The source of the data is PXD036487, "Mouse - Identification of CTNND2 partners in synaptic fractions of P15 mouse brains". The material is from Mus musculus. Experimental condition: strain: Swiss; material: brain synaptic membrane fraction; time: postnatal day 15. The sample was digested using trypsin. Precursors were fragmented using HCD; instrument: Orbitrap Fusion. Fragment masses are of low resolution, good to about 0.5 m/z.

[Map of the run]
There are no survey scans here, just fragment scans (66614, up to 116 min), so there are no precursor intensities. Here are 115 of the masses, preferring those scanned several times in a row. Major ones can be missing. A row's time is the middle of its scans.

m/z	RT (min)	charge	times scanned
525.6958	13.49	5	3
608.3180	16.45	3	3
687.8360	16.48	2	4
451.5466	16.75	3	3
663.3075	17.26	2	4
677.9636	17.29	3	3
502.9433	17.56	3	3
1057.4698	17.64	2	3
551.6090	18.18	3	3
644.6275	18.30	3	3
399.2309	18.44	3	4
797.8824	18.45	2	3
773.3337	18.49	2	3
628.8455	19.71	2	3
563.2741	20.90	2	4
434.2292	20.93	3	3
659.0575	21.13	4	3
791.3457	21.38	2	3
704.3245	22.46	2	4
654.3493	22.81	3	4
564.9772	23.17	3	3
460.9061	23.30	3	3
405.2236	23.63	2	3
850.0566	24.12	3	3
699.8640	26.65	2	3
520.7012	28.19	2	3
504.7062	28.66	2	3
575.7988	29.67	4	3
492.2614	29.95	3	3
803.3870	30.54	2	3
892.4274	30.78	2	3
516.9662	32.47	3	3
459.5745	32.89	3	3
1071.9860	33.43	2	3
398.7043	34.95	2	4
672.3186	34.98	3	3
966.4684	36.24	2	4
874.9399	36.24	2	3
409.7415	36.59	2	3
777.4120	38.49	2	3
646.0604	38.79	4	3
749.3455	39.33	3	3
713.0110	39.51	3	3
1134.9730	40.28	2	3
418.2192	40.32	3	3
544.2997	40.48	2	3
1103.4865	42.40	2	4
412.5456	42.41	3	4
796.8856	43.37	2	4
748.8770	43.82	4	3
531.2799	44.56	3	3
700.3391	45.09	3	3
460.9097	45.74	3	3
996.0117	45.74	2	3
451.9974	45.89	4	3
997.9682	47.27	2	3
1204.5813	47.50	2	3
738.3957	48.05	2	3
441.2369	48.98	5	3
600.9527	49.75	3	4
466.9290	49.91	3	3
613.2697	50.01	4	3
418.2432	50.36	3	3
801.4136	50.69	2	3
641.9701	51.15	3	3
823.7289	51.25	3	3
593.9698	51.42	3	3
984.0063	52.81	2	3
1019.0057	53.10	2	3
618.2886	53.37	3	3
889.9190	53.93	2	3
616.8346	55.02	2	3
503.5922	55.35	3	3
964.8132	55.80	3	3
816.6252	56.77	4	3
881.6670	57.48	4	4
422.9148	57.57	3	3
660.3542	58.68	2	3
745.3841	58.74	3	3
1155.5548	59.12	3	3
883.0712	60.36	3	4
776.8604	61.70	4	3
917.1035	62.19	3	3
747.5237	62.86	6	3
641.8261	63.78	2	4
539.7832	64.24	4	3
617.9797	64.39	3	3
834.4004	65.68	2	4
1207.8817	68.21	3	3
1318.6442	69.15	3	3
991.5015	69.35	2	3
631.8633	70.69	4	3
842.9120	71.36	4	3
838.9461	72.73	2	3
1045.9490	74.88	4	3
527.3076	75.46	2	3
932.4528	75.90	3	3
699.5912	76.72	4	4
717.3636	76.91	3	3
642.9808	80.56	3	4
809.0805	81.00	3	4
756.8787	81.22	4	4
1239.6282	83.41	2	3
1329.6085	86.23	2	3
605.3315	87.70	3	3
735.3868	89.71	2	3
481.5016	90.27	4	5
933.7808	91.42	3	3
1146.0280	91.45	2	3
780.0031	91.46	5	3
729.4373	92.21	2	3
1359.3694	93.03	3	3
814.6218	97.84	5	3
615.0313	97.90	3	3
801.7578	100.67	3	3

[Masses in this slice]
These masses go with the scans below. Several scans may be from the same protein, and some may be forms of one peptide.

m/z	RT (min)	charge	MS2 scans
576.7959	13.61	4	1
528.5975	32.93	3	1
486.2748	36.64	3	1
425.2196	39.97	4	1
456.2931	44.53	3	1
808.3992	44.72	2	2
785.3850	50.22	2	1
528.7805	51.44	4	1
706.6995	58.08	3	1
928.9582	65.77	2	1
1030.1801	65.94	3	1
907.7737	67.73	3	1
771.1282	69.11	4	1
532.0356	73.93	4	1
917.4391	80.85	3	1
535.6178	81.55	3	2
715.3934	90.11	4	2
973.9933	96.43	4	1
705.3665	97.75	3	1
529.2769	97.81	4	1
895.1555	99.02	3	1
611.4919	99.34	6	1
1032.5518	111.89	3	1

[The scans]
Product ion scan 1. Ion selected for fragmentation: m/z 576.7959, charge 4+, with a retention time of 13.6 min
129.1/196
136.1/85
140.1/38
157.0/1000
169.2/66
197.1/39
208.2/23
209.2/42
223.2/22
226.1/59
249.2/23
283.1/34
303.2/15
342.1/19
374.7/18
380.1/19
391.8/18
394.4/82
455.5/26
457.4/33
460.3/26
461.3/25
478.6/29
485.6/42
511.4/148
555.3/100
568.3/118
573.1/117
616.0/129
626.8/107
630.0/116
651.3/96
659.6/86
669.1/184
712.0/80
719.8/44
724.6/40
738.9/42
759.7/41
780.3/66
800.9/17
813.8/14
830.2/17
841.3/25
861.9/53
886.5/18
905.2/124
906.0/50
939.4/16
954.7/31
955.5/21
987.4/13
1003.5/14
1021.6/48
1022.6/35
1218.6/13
Interpretation: GNKPVSYEEAHAPHYIAHRK, probability 0.99
Ion assignments:
* 303.2 = y2
* 394.4 = y6^2
* 1021.6 = y8
* 651.3 = y11^2
* 905.2 = y15^2
* 954.7 = y16^2
* 669.1 = y17^3
* 129.1 = y1-18
* 283.1 = b3-17
* 511.4 = y4 or y8^2
* 555.3 = a6 or b15-18^3
* 136.1 = Imm-Y
* 1022.6 = y8 isotope

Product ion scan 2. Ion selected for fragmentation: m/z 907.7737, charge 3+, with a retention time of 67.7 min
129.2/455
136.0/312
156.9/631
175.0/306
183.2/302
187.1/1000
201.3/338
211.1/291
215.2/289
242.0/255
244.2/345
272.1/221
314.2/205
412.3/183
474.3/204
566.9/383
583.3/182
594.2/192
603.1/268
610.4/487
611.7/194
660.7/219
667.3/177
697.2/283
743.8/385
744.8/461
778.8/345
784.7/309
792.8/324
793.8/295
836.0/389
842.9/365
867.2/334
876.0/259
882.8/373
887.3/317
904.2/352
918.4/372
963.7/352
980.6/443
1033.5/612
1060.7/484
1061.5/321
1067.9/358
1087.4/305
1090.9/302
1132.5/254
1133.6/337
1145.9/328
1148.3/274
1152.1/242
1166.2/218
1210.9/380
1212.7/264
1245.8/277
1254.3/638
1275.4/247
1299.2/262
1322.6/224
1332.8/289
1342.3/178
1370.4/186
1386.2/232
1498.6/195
Interpretation: TLSFDTSKLNQPGSIVDEGEHSFGR, probability 0.90
Ion assignments:
* 175.0 = y1
* 603.1 = y5
* 918.4 = y8
* 1033.5 = y9
* 1132.5 = y10
* 566.9 = y10^2
* 743.8 = y14^2
* 1210.9 = y22^2
* 1254.3 = y23^2
* 215.2 = b2
* 187.1 = a2
* 1245.8 = b23^2 or y11
* 1332.8 = b12 or y12

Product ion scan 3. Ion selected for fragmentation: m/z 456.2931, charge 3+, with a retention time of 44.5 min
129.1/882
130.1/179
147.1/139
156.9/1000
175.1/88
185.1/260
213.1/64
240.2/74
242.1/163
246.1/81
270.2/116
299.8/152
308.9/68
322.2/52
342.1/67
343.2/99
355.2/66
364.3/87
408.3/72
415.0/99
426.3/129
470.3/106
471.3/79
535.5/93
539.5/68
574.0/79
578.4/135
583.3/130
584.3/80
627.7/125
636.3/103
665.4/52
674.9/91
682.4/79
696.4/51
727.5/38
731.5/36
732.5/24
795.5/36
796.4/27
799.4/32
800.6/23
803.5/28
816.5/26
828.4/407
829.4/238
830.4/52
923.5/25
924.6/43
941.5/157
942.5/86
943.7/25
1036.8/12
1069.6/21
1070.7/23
Interpretation: LAIKLPDEKIVK, probability 0.99
Ion assignments:
* 147.1 = y1
* 246.1 = y2
* 731.5 = y6
* 828.4 = y7
* 415.0 = y7^2
* 941.5 = y8
* 1069.6 = y9
* 535.5 = y9^2
* 627.7 = y11^2
* 185.1 = b2
* 426.3 = b4
* 539.5 = b5
* 636.3 = b6
* 129.1 = y1-18
* 342.1 = y3-17
* 470.3 = y4-17
* 923.5 = y8-18
* 408.3 = b4-18
* 156.9 = a2
* 270.2 = a3 or b5^2
* 583.3 = y10-17^2 or y10-18^2
* 829.4 = y7 isotope
* 942.5 = y8 isotope

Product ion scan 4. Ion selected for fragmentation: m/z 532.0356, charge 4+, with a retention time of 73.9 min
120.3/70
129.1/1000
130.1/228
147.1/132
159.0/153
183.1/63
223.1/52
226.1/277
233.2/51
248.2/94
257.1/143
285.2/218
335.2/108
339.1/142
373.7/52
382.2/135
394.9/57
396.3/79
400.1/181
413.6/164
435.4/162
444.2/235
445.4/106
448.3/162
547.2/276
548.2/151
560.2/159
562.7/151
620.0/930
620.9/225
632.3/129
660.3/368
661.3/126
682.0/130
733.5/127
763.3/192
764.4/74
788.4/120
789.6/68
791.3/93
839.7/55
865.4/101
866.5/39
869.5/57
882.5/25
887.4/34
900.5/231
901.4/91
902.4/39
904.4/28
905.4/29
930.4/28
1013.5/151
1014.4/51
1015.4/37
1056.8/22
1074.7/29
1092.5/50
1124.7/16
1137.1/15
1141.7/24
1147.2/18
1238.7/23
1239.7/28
Interpretation: HFDFLKVPQIHWELSTK, probability 0.99
Ion assignments:
* 147.1 = y1
* 248.2 = y2
* 335.2 = y3
* 448.3 = y4
* 763.3 = y6
* 900.5 = y7
* 1013.5 = y8
* 1141.7 = y9
* 1238.7 = y10
* 620.0 = y10^2
* 413.6 = y10^3
* 733.5 = y12^2
* 285.2 = b2
* 400.1 = b3
* 547.2 = b4
* 660.3 = b5
* 788.4 = b6
* 887.4 = b7
* 444.2 = b7^2
* 682.0 = b11^2
* 839.7 = b13^2
* 129.1 = y1-18
* 882.5 = y7-18
* 869.5 = b7-18
* 930.4 = b15-18^2
* 257.1 = a2
* 632.3 = a5
* 382.2 = y6^2 or b3-18
* 560.2 = y5-17 or b13^3
* 159.0 = Imm-W
* 661.3 = b5 isotope
* 764.4 = y6 isotope
* 789.6 = b6 isotope
* 901.4 = y7 isotope
* 1014.4 = y8 isotope

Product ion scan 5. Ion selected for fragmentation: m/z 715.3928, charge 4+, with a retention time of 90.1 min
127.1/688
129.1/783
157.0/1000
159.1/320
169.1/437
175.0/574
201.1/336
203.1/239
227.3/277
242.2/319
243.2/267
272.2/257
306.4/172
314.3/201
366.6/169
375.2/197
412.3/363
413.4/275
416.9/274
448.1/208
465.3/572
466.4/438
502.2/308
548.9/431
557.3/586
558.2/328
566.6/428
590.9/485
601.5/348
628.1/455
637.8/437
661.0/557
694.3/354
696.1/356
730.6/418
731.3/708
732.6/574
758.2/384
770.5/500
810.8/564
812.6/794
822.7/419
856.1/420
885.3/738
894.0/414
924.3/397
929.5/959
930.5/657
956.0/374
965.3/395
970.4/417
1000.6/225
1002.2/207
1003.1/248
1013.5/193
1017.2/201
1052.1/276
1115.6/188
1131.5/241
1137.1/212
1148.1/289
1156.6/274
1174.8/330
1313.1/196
Interpretation: KLAVNMVPFPRLHFFMPGFAPLTAR with an M+1 precursor, probability 0.99
Ion assignments:
* 175.0 = y1
* 557.3 = y5
* 628.1 = y6
* 416.9 = y8^2
* 929.5 = y9
* 465.3 = y9^2
* 1003.1 = y17^2
* 242.2 = b2
* 412.3 = b4
* 1000.6 = b9
* 502.2 = b13^3
* 965.3 = b16^2
* 1013.5 = b17^2
* 1115.6 = b19^2
* 157.0 = y1-18 or b3^2
* 930.5 = y9 isotope

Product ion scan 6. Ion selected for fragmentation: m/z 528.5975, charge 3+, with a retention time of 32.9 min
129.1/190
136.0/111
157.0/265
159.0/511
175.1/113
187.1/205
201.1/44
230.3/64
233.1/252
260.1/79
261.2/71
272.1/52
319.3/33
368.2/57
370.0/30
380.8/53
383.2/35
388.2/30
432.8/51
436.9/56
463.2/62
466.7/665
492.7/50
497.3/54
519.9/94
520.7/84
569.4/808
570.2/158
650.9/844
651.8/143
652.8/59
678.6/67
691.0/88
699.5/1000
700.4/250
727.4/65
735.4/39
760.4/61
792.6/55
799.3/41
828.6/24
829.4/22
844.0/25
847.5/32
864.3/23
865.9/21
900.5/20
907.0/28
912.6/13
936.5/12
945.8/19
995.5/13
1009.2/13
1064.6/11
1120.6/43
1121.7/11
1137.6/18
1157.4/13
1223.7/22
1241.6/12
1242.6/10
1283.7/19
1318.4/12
Interpretation: SVPYGSEEYLQRR, probability 0.99
Ion assignments:
* 175.1 = y1
* 230.3 = y3^2
* 735.4 = y5
* 368.2 = y5^2
* 432.8 = y6^2
* 497.3 = y7^2
* 1137.6 = y9
* 569.4 = y9^2
* 650.9 = y10^2
* 699.5 = y11^2
* 466.7 = y11^3
* 187.1 = b2
* 157.0 = y1-18
* 847.5 = y6-17
* 1120.6 = y9-17
* 159.0 = a2
* 136.0 = Imm-Y
* 1121.7 = y9-17 isotope

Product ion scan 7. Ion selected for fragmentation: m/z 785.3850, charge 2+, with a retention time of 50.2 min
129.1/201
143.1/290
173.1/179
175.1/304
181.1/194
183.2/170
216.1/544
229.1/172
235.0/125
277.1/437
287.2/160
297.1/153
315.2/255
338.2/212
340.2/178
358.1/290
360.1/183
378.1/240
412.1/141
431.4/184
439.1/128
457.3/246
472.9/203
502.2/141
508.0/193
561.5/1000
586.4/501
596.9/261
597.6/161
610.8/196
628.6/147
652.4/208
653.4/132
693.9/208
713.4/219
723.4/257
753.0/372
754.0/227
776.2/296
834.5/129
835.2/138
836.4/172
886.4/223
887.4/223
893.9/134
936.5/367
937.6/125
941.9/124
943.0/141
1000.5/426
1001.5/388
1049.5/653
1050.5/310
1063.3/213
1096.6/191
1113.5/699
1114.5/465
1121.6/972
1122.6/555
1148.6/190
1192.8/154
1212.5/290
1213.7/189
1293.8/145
Interpretation: FETAPGMIHPGAWR, probability 0.99
Ion assignments:
* 175.1 = y1
* 586.4 = y5
* 723.4 = y6
* 836.4 = y7
* 1121.6 = y10
* 561.5 = y10^2
* 596.9 = y11^2
* 1293.8 = y12
* 277.1 = b2
* 378.1 = b3
* 360.1 = b3-18
* 1122.6 = y10 isotope

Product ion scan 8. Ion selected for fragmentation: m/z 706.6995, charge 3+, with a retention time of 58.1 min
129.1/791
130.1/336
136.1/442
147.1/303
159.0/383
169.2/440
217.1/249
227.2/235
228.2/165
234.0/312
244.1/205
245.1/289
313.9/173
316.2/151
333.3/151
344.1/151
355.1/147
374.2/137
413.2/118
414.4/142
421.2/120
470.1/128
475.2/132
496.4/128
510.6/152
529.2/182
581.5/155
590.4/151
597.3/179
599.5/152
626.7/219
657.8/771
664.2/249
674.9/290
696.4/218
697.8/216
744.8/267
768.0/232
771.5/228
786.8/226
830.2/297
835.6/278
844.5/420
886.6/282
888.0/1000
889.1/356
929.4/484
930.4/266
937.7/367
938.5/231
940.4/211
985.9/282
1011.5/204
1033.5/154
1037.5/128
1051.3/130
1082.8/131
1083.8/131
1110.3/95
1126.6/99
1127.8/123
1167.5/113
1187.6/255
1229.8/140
Interpretation: FPVSAQGSGTEKPLEAWVSK, probability 0.99
Ion assignments:
* 147.1 = y1
* 234.0 = y2
* 333.3 = y3
* 590.4 = y5
* 929.4 = y8
* 744.8 = y14^2
* 844.5 = y16^2
* 888.0 = y17^2
* 937.7 = y18^2
* 985.9 = y19^2
* 657.8 = y19^3
* 245.1 = b2
* 344.1 = b3
* 129.1 = y1-18
* 413.2 = b4-18
* 217.1 = a2 or y2-17
* 316.2 = a3 or y3-17
* 159.0 = Imm-W
* 930.4 = y8 isotope

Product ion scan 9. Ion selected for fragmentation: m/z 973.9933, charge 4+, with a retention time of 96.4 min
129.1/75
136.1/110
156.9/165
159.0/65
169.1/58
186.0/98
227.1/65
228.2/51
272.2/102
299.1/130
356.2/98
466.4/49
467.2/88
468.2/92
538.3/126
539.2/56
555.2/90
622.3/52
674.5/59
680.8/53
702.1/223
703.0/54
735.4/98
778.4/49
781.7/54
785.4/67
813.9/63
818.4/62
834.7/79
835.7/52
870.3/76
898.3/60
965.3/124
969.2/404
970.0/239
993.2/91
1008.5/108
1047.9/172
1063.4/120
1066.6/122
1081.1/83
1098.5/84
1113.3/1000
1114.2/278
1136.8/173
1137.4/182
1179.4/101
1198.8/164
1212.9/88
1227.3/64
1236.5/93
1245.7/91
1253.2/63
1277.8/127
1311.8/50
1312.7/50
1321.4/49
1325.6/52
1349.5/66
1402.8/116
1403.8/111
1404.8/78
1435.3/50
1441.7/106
Interpretation: QGIGQAPVSATEDSEIRNNAACYLPEISQLLNHVPR with an M+2 precursor, probability 0.85
Ion assignments:
* 272.2 = y2
* 622.3 = y5
* 735.4 = y6
* 1063.4 = y9
* 1402.8 = y12
* 702.1 = y12^2
* 1047.9 = y28^3
* 1113.3 = y30^3
* 1136.8 = y31^3
* 186.0 = b2
* 299.1 = b3
* 356.2 = b4
* 555.2 = b6
* 156.9 = y1-18
* 169.1 = b2-17
* 467.2 = b5-17
* 538.3 = b6-17
* 1179.4 = y32^3 or b23-18^2
* 969.2 = parent-18^4
* 136.1 = Imm-Y
* 539.2 = b6-17 isotope
* 1403.8 = y12 isotope

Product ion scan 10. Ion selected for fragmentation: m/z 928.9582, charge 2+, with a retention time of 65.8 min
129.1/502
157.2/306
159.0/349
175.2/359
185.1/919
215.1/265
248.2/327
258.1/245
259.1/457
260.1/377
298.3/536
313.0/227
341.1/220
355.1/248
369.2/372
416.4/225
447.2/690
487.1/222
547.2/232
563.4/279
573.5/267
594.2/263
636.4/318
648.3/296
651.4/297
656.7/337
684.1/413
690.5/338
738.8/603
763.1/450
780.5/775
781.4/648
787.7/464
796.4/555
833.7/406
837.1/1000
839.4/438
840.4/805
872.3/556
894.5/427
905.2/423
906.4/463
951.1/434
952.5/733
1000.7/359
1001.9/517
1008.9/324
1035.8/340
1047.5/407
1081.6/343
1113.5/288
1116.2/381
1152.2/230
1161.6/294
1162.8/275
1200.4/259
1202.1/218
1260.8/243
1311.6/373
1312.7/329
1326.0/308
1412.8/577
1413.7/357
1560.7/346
Interpretation: LAIFTDDIKMDSQMTK, probability 0.99
Ion assignments:
* 248.2 = y2
* 594.2 = y5
* 840.4 = y7
* 1081.6 = y9
* 1311.6 = y11
* 1412.8 = y12
* 780.5 = y13^2
* 837.1 = y14^2
* 185.1 = b2
* 298.3 = b3
* 129.1 = y1-18
* 157.2 = a2
* 1312.7 = y11 isotope
* 1413.7 = y12 isotope

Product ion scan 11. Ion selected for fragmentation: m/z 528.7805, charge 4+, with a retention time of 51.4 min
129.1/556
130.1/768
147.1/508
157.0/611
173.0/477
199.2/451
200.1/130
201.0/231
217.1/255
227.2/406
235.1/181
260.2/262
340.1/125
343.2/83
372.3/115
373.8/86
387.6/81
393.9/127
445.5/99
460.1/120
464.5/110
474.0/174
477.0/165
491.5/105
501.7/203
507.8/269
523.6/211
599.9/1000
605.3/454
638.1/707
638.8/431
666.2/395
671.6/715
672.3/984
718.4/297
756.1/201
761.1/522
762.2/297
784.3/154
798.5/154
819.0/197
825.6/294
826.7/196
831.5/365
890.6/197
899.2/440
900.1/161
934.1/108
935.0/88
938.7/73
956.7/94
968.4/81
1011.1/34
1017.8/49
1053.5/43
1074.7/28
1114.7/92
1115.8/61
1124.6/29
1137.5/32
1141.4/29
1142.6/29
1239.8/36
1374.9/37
Interpretation: VTDFEHRIPKEQWWLK, probability 0.95
Ion assignments:
* 147.1 = y1
* 260.2 = y2
* 1114.7 = y8
* 761.1 = y11^2
* 507.8 = y11^3
* 899.2 = y13^2
* 599.9 = y13^3
* 956.7 = y14^2
* 638.1 = y14^3
* 201.0 = b2
* 129.1 = y1-18
* 173.0 = a2
* 1115.8 = y8 isotope

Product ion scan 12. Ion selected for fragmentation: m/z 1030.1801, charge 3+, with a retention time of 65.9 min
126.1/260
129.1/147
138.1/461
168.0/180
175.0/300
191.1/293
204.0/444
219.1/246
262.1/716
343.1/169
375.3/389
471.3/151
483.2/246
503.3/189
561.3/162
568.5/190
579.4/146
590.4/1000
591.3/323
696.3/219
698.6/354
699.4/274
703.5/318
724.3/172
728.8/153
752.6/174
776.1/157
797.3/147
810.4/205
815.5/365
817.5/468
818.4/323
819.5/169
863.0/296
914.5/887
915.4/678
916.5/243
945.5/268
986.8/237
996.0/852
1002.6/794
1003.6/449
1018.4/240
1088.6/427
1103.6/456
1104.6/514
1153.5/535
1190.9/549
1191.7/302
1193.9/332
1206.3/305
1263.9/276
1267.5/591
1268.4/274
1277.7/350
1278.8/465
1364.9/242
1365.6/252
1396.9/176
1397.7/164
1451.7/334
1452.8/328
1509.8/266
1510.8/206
Interpretation: AFSSSVVHVPGVNDIQSSSSTGQNISQISR, probability 0.99
Ion assignments:
* 175.0 = y1
* 262.1 = y2
* 375.3 = y3
* 503.3 = y4
* 590.4 = y5
* 703.5 = y6
* 817.5 = y7
* 945.5 = y8
* 1002.6 = y9
* 1103.6 = y10
* 1277.7 = y12
* 1364.9 = y13
* 1451.7 = y14
* 1206.3 = y23^2
* 219.1 = b2
* 579.4 = b6
* 815.5 = b8
* 914.5 = b9
* 1396.9 = b14
* 1509.8 = b15
* 863.0 = b17^2
* 1193.9 = b24^2
* 561.3 = b6-18
* 810.4 = b16-18^2
* 191.1 = a2
* 591.3 = y5 isotope
* 1003.6 = y9 isotope
* 1397.7 = b14 isotope
* 1452.8 = y14 isotope
* 1510.8 = b15 isotope

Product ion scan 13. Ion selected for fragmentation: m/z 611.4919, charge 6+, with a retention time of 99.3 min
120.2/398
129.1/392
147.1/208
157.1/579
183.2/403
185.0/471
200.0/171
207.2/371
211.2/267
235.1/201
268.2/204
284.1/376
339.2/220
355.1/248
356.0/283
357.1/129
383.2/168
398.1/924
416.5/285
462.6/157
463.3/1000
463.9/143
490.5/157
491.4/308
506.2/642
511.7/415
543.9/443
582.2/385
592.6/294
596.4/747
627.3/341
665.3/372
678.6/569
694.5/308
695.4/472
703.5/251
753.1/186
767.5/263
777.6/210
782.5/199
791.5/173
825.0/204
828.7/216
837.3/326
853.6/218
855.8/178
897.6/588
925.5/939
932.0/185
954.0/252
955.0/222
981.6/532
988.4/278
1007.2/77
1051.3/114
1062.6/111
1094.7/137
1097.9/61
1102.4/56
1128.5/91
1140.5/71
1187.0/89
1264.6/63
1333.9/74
Interpretation: QVIREDLGKEIHDLFLSFDDTPLGAASLAQVHK with an M+1 precursor, probability 0.99
Ion assignments:
* 147.1 = y1
* 284.1 = y2
* 383.2 = y3
* 582.2 = y5
* 695.4 = y6
* 782.5 = y7
* 853.6 = y8
* 981.6 = y10
* 491.4 = y10^2
* 1094.7 = y11
* 596.4 = y12^2
* 767.5 = b13^2
* 897.6 = b15^2
* 954.0 = b16^2
* 1128.5 = b19^2
* 791.5 = b20^3
* 825.0 = b21^3
* 129.1 = y1-18
* 1007.2 = y28-18^3
* 1102.4 = y30-18^3
* 1264.6 = b11-17
* 1062.6 = b18-17^2 or b18-18^2
* 120.2 = Imm-F

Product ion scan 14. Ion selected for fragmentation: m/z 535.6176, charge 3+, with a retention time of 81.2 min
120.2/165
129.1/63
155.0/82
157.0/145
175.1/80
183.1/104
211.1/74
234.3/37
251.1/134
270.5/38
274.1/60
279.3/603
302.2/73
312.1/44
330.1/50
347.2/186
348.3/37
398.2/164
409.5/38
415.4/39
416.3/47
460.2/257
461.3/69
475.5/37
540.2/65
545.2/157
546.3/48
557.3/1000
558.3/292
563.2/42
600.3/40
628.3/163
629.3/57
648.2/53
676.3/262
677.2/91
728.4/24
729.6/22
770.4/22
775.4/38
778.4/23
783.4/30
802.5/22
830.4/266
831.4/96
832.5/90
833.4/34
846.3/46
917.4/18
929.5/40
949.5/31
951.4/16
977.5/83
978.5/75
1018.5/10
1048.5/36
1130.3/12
Interpretation: LHFFMPGFAPLTAR, probability 0.99
Ion assignments:
* 175.1 = y1
* 347.2 = y3
* 460.2 = y4
* 557.3 = y5
* 279.3 = y5^2
* 628.3 = y6
* 775.4 = y7
* 929.5 = y9
* 251.1 = b2
* 398.2 = b3
* 545.2 = b4
* 676.3 = b5
* 830.4 = b7
* 977.5 = b8
* 1048.5 = b9
* 330.1 = y3-17
* 540.2 = y5-17
* 120.2 = Imm-F
* 461.3 = y4 isotope
* 546.3 = b4 isotope
* 558.3 = y5 isotope
* 629.3 = y6 isotope
* 677.2 = b5 isotope
* 831.4 = b7 isotope

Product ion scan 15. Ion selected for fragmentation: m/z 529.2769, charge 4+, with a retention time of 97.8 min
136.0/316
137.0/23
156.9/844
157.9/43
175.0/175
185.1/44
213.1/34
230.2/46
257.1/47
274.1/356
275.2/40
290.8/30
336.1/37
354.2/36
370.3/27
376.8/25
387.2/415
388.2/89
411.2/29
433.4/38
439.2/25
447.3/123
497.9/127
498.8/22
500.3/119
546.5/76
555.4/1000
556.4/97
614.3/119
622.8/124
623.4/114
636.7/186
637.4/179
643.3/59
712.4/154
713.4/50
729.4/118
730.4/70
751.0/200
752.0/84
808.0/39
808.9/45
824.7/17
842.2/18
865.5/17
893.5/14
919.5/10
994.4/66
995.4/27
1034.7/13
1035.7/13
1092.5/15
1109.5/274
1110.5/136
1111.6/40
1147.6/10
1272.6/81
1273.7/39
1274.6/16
Interpretation: DTHIRELEDYIDNLLVR, probability 0.99
Ion assignments:
* 175.0 = y1
* 274.1 = y2
* 387.2 = y3
* 500.3 = y4
* 614.3 = y5
* 729.4 = y6
* 354.2 = b3
* 623.4 = b5
* 376.8 = b6^2
* 865.5 = b7
* 433.4 = b7^2
* 994.4 = b8
* 497.9 = b8^2
* 1109.5 = b9
* 555.4 = b9^2
* 1272.6 = b10
* 636.7 = b10^2
* 751.0 = b12^2
* 808.0 = b13^2
* 257.1 = y2-17
* 370.3 = y3-17
* 712.4 = y6-17
* 336.1 = b3-18
* 439.2 = a4
* 136.0 = Imm-Y
* 388.2 = y3 isotope
* 713.4 = y6-17 isotope
* 730.4 = y6 isotope
* 995.4 = b8 isotope
* 1110.5 = b9 isotope
* 1273.7 = b10 isotope

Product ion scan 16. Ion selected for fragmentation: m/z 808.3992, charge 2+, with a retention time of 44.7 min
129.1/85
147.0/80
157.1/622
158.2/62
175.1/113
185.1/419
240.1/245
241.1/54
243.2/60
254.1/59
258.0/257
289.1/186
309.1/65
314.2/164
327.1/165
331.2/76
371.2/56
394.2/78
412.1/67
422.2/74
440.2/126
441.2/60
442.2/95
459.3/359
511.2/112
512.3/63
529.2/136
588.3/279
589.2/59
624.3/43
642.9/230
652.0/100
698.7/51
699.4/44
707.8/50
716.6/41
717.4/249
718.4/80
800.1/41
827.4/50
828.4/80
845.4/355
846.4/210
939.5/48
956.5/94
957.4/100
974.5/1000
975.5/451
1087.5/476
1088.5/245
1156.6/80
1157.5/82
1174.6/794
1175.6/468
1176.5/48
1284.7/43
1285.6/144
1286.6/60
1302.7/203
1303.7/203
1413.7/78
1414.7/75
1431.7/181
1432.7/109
Interpretation: AIEQSIEQEEGLNR, probability 0.99
Ion assignments:
* 175.1 = y1
* 289.1 = y2
* 459.3 = y4
* 588.3 = y5
* 717.4 = y6
* 845.4 = y7
* 974.5 = y8
* 1087.5 = y9
* 1174.6 = y10
* 1302.7 = y11
* 652.0 = y11^2
* 1431.7 = y12
* 716.6 = y12^2
* 185.1 = b2
* 314.2 = b3
* 442.2 = b4
* 529.2 = b5
* 1157.5 = b10
* 699.4 = y6-18
* 827.4 = y7-18
* 828.4 = y7-17
* 956.5 = y8-18
* 957.4 = y8-17
* 1156.6 = y10-18
* 1284.7 = y11-18
* 1285.6 = y11-17
* 642.9 = y11-18^2
* 511.2 = b5-18
* 624.3 = b6-18
* 157.1 = a2 or y1-18
* 589.2 = y5 isotope
* 718.4 = y6 isotope
* 846.4 = y7 isotope
* 975.5 = y8 isotope
* 1088.5 = y9 isotope
* 1175.6 = y10 isotope
* 1286.6 = y11-17 isotope
* 1303.7 = y11 isotope
* 1432.7 = y12 isotope

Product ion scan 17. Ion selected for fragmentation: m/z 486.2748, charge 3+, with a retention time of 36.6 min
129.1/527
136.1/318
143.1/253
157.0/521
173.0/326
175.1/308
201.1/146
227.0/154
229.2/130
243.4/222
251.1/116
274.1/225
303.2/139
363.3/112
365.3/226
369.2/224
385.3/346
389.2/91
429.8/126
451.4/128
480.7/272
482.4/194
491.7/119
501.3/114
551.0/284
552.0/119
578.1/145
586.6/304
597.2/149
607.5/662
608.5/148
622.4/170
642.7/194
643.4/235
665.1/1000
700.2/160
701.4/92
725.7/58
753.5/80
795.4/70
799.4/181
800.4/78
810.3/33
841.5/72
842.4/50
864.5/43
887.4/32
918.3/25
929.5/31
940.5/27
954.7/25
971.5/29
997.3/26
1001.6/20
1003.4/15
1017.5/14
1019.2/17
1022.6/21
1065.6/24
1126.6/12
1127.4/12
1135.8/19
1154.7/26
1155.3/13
Interpretation: KDLEIEVEGLRR, probability 0.99
Ion assignments:
* 175.1 = y1
* 501.3 = y4
* 251.1 = y4^2
* 429.8 = y7^2
* 971.5 = y8
* 551.0 = y9^2
* 607.5 = y10^2
* 665.1 = y11^2
* 1126.6 = b10
* 841.5 = y7-17
* 227.0 = b2-17
* 810.3 = b7-17
* 480.7 = parent-18^3
* 842.4 = y7-17 isotope

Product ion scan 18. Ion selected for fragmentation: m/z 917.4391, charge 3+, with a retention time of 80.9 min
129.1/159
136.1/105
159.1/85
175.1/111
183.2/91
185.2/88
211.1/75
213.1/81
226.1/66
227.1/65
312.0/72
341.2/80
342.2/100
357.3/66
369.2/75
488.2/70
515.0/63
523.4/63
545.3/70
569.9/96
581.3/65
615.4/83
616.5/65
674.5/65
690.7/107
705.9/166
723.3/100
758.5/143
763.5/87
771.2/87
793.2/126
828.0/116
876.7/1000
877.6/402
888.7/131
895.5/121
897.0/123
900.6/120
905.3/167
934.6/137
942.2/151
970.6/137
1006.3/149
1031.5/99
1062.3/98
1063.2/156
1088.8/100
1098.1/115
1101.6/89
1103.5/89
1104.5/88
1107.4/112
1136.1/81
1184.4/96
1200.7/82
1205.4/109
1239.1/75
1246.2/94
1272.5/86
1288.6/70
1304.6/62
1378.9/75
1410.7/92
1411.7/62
Interpretation: FNSYNNAGMPPFPIIIHDEPSYAR, probability 0.90
Ion assignments:
* 175.1 = y1
* 1200.7 = y10
* 1410.7 = y12
* 705.9 = y12^2
* 828.0 = y14^2
* 876.7 = y15^2
* 942.2 = y16^2
* 970.6 = y17^2
* 1063.2 = y19^2
* 1288.6 = b23^2
* 723.3 = b6-17
* 1006.3 = y18^2 or b18-18^2
* 136.1 = Imm-Y
* 1411.7 = y12 isotope

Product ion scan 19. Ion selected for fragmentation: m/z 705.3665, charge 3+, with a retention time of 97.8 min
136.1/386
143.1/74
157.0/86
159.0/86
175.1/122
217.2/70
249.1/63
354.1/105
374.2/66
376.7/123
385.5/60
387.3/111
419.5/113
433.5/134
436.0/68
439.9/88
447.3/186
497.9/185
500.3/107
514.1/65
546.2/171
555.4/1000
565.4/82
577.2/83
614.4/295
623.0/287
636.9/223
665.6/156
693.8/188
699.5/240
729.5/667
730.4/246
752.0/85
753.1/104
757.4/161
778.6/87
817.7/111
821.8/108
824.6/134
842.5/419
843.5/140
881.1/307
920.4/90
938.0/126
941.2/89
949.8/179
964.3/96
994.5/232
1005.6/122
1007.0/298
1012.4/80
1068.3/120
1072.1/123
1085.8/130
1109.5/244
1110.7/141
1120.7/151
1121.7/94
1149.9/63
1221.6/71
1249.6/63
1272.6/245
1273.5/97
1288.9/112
The same neutral mass as scan 15, at another charge and at about the same time. Recurring here: scan 15's b9^2, b10, b10^2, y1, y3, y4, y5 and y6.
Interpretation: DTHIRELEDYIDNLLVR, probability 0.99
Ion assignments:
* 175.1 = y1
* 387.3 = y3
* 500.3 = y4
* 614.4 = y5
* 729.5 = y6
* 842.5 = y7
* 1005.6 = y8
* 1120.7 = y9
* 1249.6 = y10
* 824.6 = y13^2
* 881.1 = y14^2
* 949.8 = y15^2
* 217.2 = b2
* 354.1 = b3
* 376.7 = b6^2
* 433.5 = b7^2
* 994.5 = b8
* 497.9 = b8^2
* 1109.5 = b9
* 555.4 = b9^2
* 1272.6 = b10
* 636.9 = b10^2
* 699.5 = parent-18^3
* 136.1 = Imm-Y
* 730.4 = y6 isotope
* 843.5 = y7 isotope
* 1110.7 = b9 isotope
* 1121.7 = y9 isotope
* 1273.5 = b10 isotope

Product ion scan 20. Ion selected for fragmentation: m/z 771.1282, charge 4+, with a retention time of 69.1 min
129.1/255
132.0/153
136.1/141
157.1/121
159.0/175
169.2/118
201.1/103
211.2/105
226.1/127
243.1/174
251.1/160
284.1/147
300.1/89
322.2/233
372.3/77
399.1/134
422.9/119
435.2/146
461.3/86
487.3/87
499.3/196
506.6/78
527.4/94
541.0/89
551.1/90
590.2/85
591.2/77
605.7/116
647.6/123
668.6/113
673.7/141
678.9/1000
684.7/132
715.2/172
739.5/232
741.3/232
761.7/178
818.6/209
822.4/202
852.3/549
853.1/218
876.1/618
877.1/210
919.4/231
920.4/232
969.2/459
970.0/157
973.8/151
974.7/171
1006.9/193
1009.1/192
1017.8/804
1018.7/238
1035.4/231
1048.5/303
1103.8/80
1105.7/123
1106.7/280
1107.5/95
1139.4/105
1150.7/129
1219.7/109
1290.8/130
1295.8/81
Interpretation: KNPFEESSEPWDSSMNLFSKPIEVRK, probability 0.90
Ion assignments:
* 741.3 = y6
* 435.2 = y7^2
* 1103.8 = y9
* 818.6 = y14^2
* 876.1 = y15^2
* 969.2 = y16^2
* 1017.8 = y17^2
* 678.9 = y17^3
* 243.1 = b2
* 487.3 = b4
* 919.4 = b8
* 1048.5 = b9
* 1219.7 = b21^2
* 129.1 = y1-18
* 226.1 = b2-17
* 322.2 = b3-18
* 159.0 = Imm-W

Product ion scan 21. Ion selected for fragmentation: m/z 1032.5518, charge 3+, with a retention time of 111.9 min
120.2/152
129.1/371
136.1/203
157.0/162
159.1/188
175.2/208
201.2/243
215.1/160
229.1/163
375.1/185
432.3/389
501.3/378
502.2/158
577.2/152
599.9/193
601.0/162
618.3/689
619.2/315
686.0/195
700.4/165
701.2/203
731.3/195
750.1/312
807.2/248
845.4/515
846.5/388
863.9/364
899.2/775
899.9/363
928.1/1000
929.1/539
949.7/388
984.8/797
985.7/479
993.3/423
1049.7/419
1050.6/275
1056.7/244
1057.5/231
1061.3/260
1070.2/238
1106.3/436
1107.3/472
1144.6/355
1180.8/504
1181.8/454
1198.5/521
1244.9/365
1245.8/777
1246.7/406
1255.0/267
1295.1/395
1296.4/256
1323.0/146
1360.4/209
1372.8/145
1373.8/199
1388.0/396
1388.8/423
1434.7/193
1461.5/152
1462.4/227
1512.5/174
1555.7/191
Interpretation: MGVEAVIALLEATPETPACVVSLRGNQAVR with an M+1 precursor, probability 0.90
Ion assignments:
* 175.2 = y1
* 1372.8 = y13
* 899.2 = y17^2
* 949.7 = y18^2
* 984.8 = y19^2
* 1049.7 = y20^2
* 1106.3 = y21^2
* 700.4 = b7
* 157.0 = y1-18
* 599.9 = y17^3 or y11^2
* 1198.5 = y23^2 or y11
* 1245.8 = b25-18^2 or y24-18^2
* 1255.0 = y24^2 or b25^2

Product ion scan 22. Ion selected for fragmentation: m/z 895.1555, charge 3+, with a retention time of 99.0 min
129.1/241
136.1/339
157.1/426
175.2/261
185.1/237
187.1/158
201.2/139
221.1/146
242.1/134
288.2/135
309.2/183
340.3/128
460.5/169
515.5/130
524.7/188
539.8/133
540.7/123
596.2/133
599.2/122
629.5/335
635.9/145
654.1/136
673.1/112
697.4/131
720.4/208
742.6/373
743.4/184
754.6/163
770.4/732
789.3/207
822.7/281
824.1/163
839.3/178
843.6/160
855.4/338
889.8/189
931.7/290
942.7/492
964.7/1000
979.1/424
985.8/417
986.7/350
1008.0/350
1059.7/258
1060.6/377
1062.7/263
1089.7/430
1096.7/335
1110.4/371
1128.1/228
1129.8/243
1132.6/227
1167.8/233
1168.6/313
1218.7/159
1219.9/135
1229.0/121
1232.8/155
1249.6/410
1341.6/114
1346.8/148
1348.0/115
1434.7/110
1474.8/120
Interpretation: RSDQLGLPQTLQQEFSLINVQIR, probability 0.99
Ion assignments:
* 175.2 = y1
* 288.2 = y2
* 515.5 = y4
* 629.5 = y5
* 742.6 = y6
* 855.4 = y7
* 942.7 = y8
* 1089.7 = y9
* 1218.7 = y10
* 1346.8 = y11
* 1474.8 = y12
* 770.4 = b7
* 1096.7 = b10
* 157.1 = y1-18
* 129.1 = a1
* 743.4 = y6 isotope
* 1219.9 = y10 isotope

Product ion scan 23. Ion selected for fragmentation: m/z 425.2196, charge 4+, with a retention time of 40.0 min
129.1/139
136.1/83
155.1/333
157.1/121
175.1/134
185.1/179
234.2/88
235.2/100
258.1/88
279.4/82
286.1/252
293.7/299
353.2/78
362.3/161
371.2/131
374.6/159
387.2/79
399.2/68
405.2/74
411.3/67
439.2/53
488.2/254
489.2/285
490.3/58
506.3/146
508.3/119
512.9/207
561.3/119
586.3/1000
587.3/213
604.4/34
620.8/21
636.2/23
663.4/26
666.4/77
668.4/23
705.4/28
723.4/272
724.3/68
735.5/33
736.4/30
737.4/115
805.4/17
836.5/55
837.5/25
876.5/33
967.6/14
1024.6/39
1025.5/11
Against scan 7, the neutral mass is about 128.09 Da heavier. The peaks in common include that scan's y1, y5, y6, y7 and y10^2. Moved by the same mass: scan 7's b2 to 405.2 (b3 here), b3 to 506.3 (b4 here).
Interpretation: KFETAPGMIHPGAWR, probability 0.99
Ion assignments:
* 175.1 = y1
* 489.2 = y4
* 586.3 = y5
* 293.7 = y5^2
* 723.4 = y6
* 362.3 = y6^2
* 836.5 = y7
* 1024.6 = y9
* 512.9 = y9^2
* 561.3 = y10^2
* 374.6 = y10^3
* 405.2 = b3
* 506.3 = b4
* 157.1 = y1-18
* 705.4 = y6-18
* 258.1 = b2-18
* 387.2 = b3-18
* 488.2 = b9^2 or b4-18
* 490.3 = y4 isotope
* 587.3 = y5 isotope
* 724.3 = y6 isotope
* 837.5 = y7 isotope
* 1025.5 = y9 isotope

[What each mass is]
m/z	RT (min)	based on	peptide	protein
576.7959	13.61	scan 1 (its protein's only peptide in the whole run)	GNKPVSYEEAHAPHYIAHRK	Mrps24 (rests on one peptide)
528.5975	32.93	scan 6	SVPYGSEEYLQRR	Adck1
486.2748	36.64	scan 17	KDLEIEVEGLRR	-
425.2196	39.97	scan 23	KFETAPGMIHPGAWR	Ubap2l
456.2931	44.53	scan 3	LAIKLPDEKIVK	Pfkp
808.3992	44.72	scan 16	AIEQSIEQEEGLNR	Stx1b
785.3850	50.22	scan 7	FETAPGMIHPGAWR	Ubap2l
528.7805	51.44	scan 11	VTDFEHRIPKEQWWLK	Pfkp
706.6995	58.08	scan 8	FPVSAQGSGTEKPLEAWVSK	Dcp1b
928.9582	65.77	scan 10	LAIFTDDIKMDSQMTK	Stx1b
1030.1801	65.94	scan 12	AFSSSVVHVPGVNDIQSSSSTGQNISQISR	Arnt2
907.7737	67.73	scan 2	TLSFDTSKLNQPGSIVDEGEHSFGR	Rab11fip2
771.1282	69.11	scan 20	KNPFEESSEPWDSSMNLFSKPIEVRK	Rab11fip2
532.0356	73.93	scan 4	HFDFLKVPQIHWELSTK	Adck1
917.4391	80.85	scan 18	FNSYNNAGMPPFPIIIHDEPSYAR	Peak1
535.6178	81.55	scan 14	LHFFMPGFAPLTAR	Tubb3 (or a close relative)
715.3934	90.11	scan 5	KLAVNMVPFPRLHFFMPGFAPLTAR with an M+1 precursor	Tubb3 (or a close relative)
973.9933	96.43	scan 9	QGIGQAPVSATEDSEIRNNAACYLPEISQLLNHVPR with an M+2 precursor	Adck1
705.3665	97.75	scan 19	DTHIRELEDYIDNLLVR	Rab11fip2
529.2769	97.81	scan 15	DTHIRELEDYIDNLLVR	Rab11fip2
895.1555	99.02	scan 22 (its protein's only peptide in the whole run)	RSDQLGLPQTLQQEFSLINVQIR	Wdr59 (rests on one peptide)
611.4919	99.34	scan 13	QVIREDLGKEIHDLFLSFDDTPLGAASLAQVHK with an M+1 precursor	Adck1
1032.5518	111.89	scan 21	MGVEAVIALLEATPETPACVVSLRGNQAVR with an M+1 precursor	Pfkp

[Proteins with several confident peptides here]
- Scans 2, 15, 19 and 20: 3 peptides of Rab11 family-interacting protein 2 (Rab11fip2, G3XA57). These scans cover residues 275-299, 322-347 and 471-487 of its 512 residues.
- Scans 3, 11 and 21: 3 peptides of ATP-dependent 6-phosphofructokinase, platelet type (Pfkp, Q9WUA3). These scans cover residues 324-353, 396-407 and 737-752 of its 784 residues.
- Scans 4, 6, 9 and 13: 4 peptides of AarF domain-containing protein kinase 1 (Adck1, Q9D0L4). These scans cover residues 59-71, 132-164, 242-258 and 391-426 of its 525 residues.
- Scans 5 and 14: 2 peptides of Tubulin beta-3 chain (Tubb3, Q9ERD7). These scans cover residues 252-276 of its 450 residues. Each could also come from a close relative.
- Scans 7 and 23: 2 peptides of Isoform 5 of Ubiquitin-associated protein 2-like (Ubap2l, Q80X50-5). These scans cover residues 249-263 of its 1112 residues.
- Scans 10 and 16: 2 peptides of Syntaxin-1B (Stx1b, P61264). These scans cover residues 94-107 and 173-188 of its 288 residues.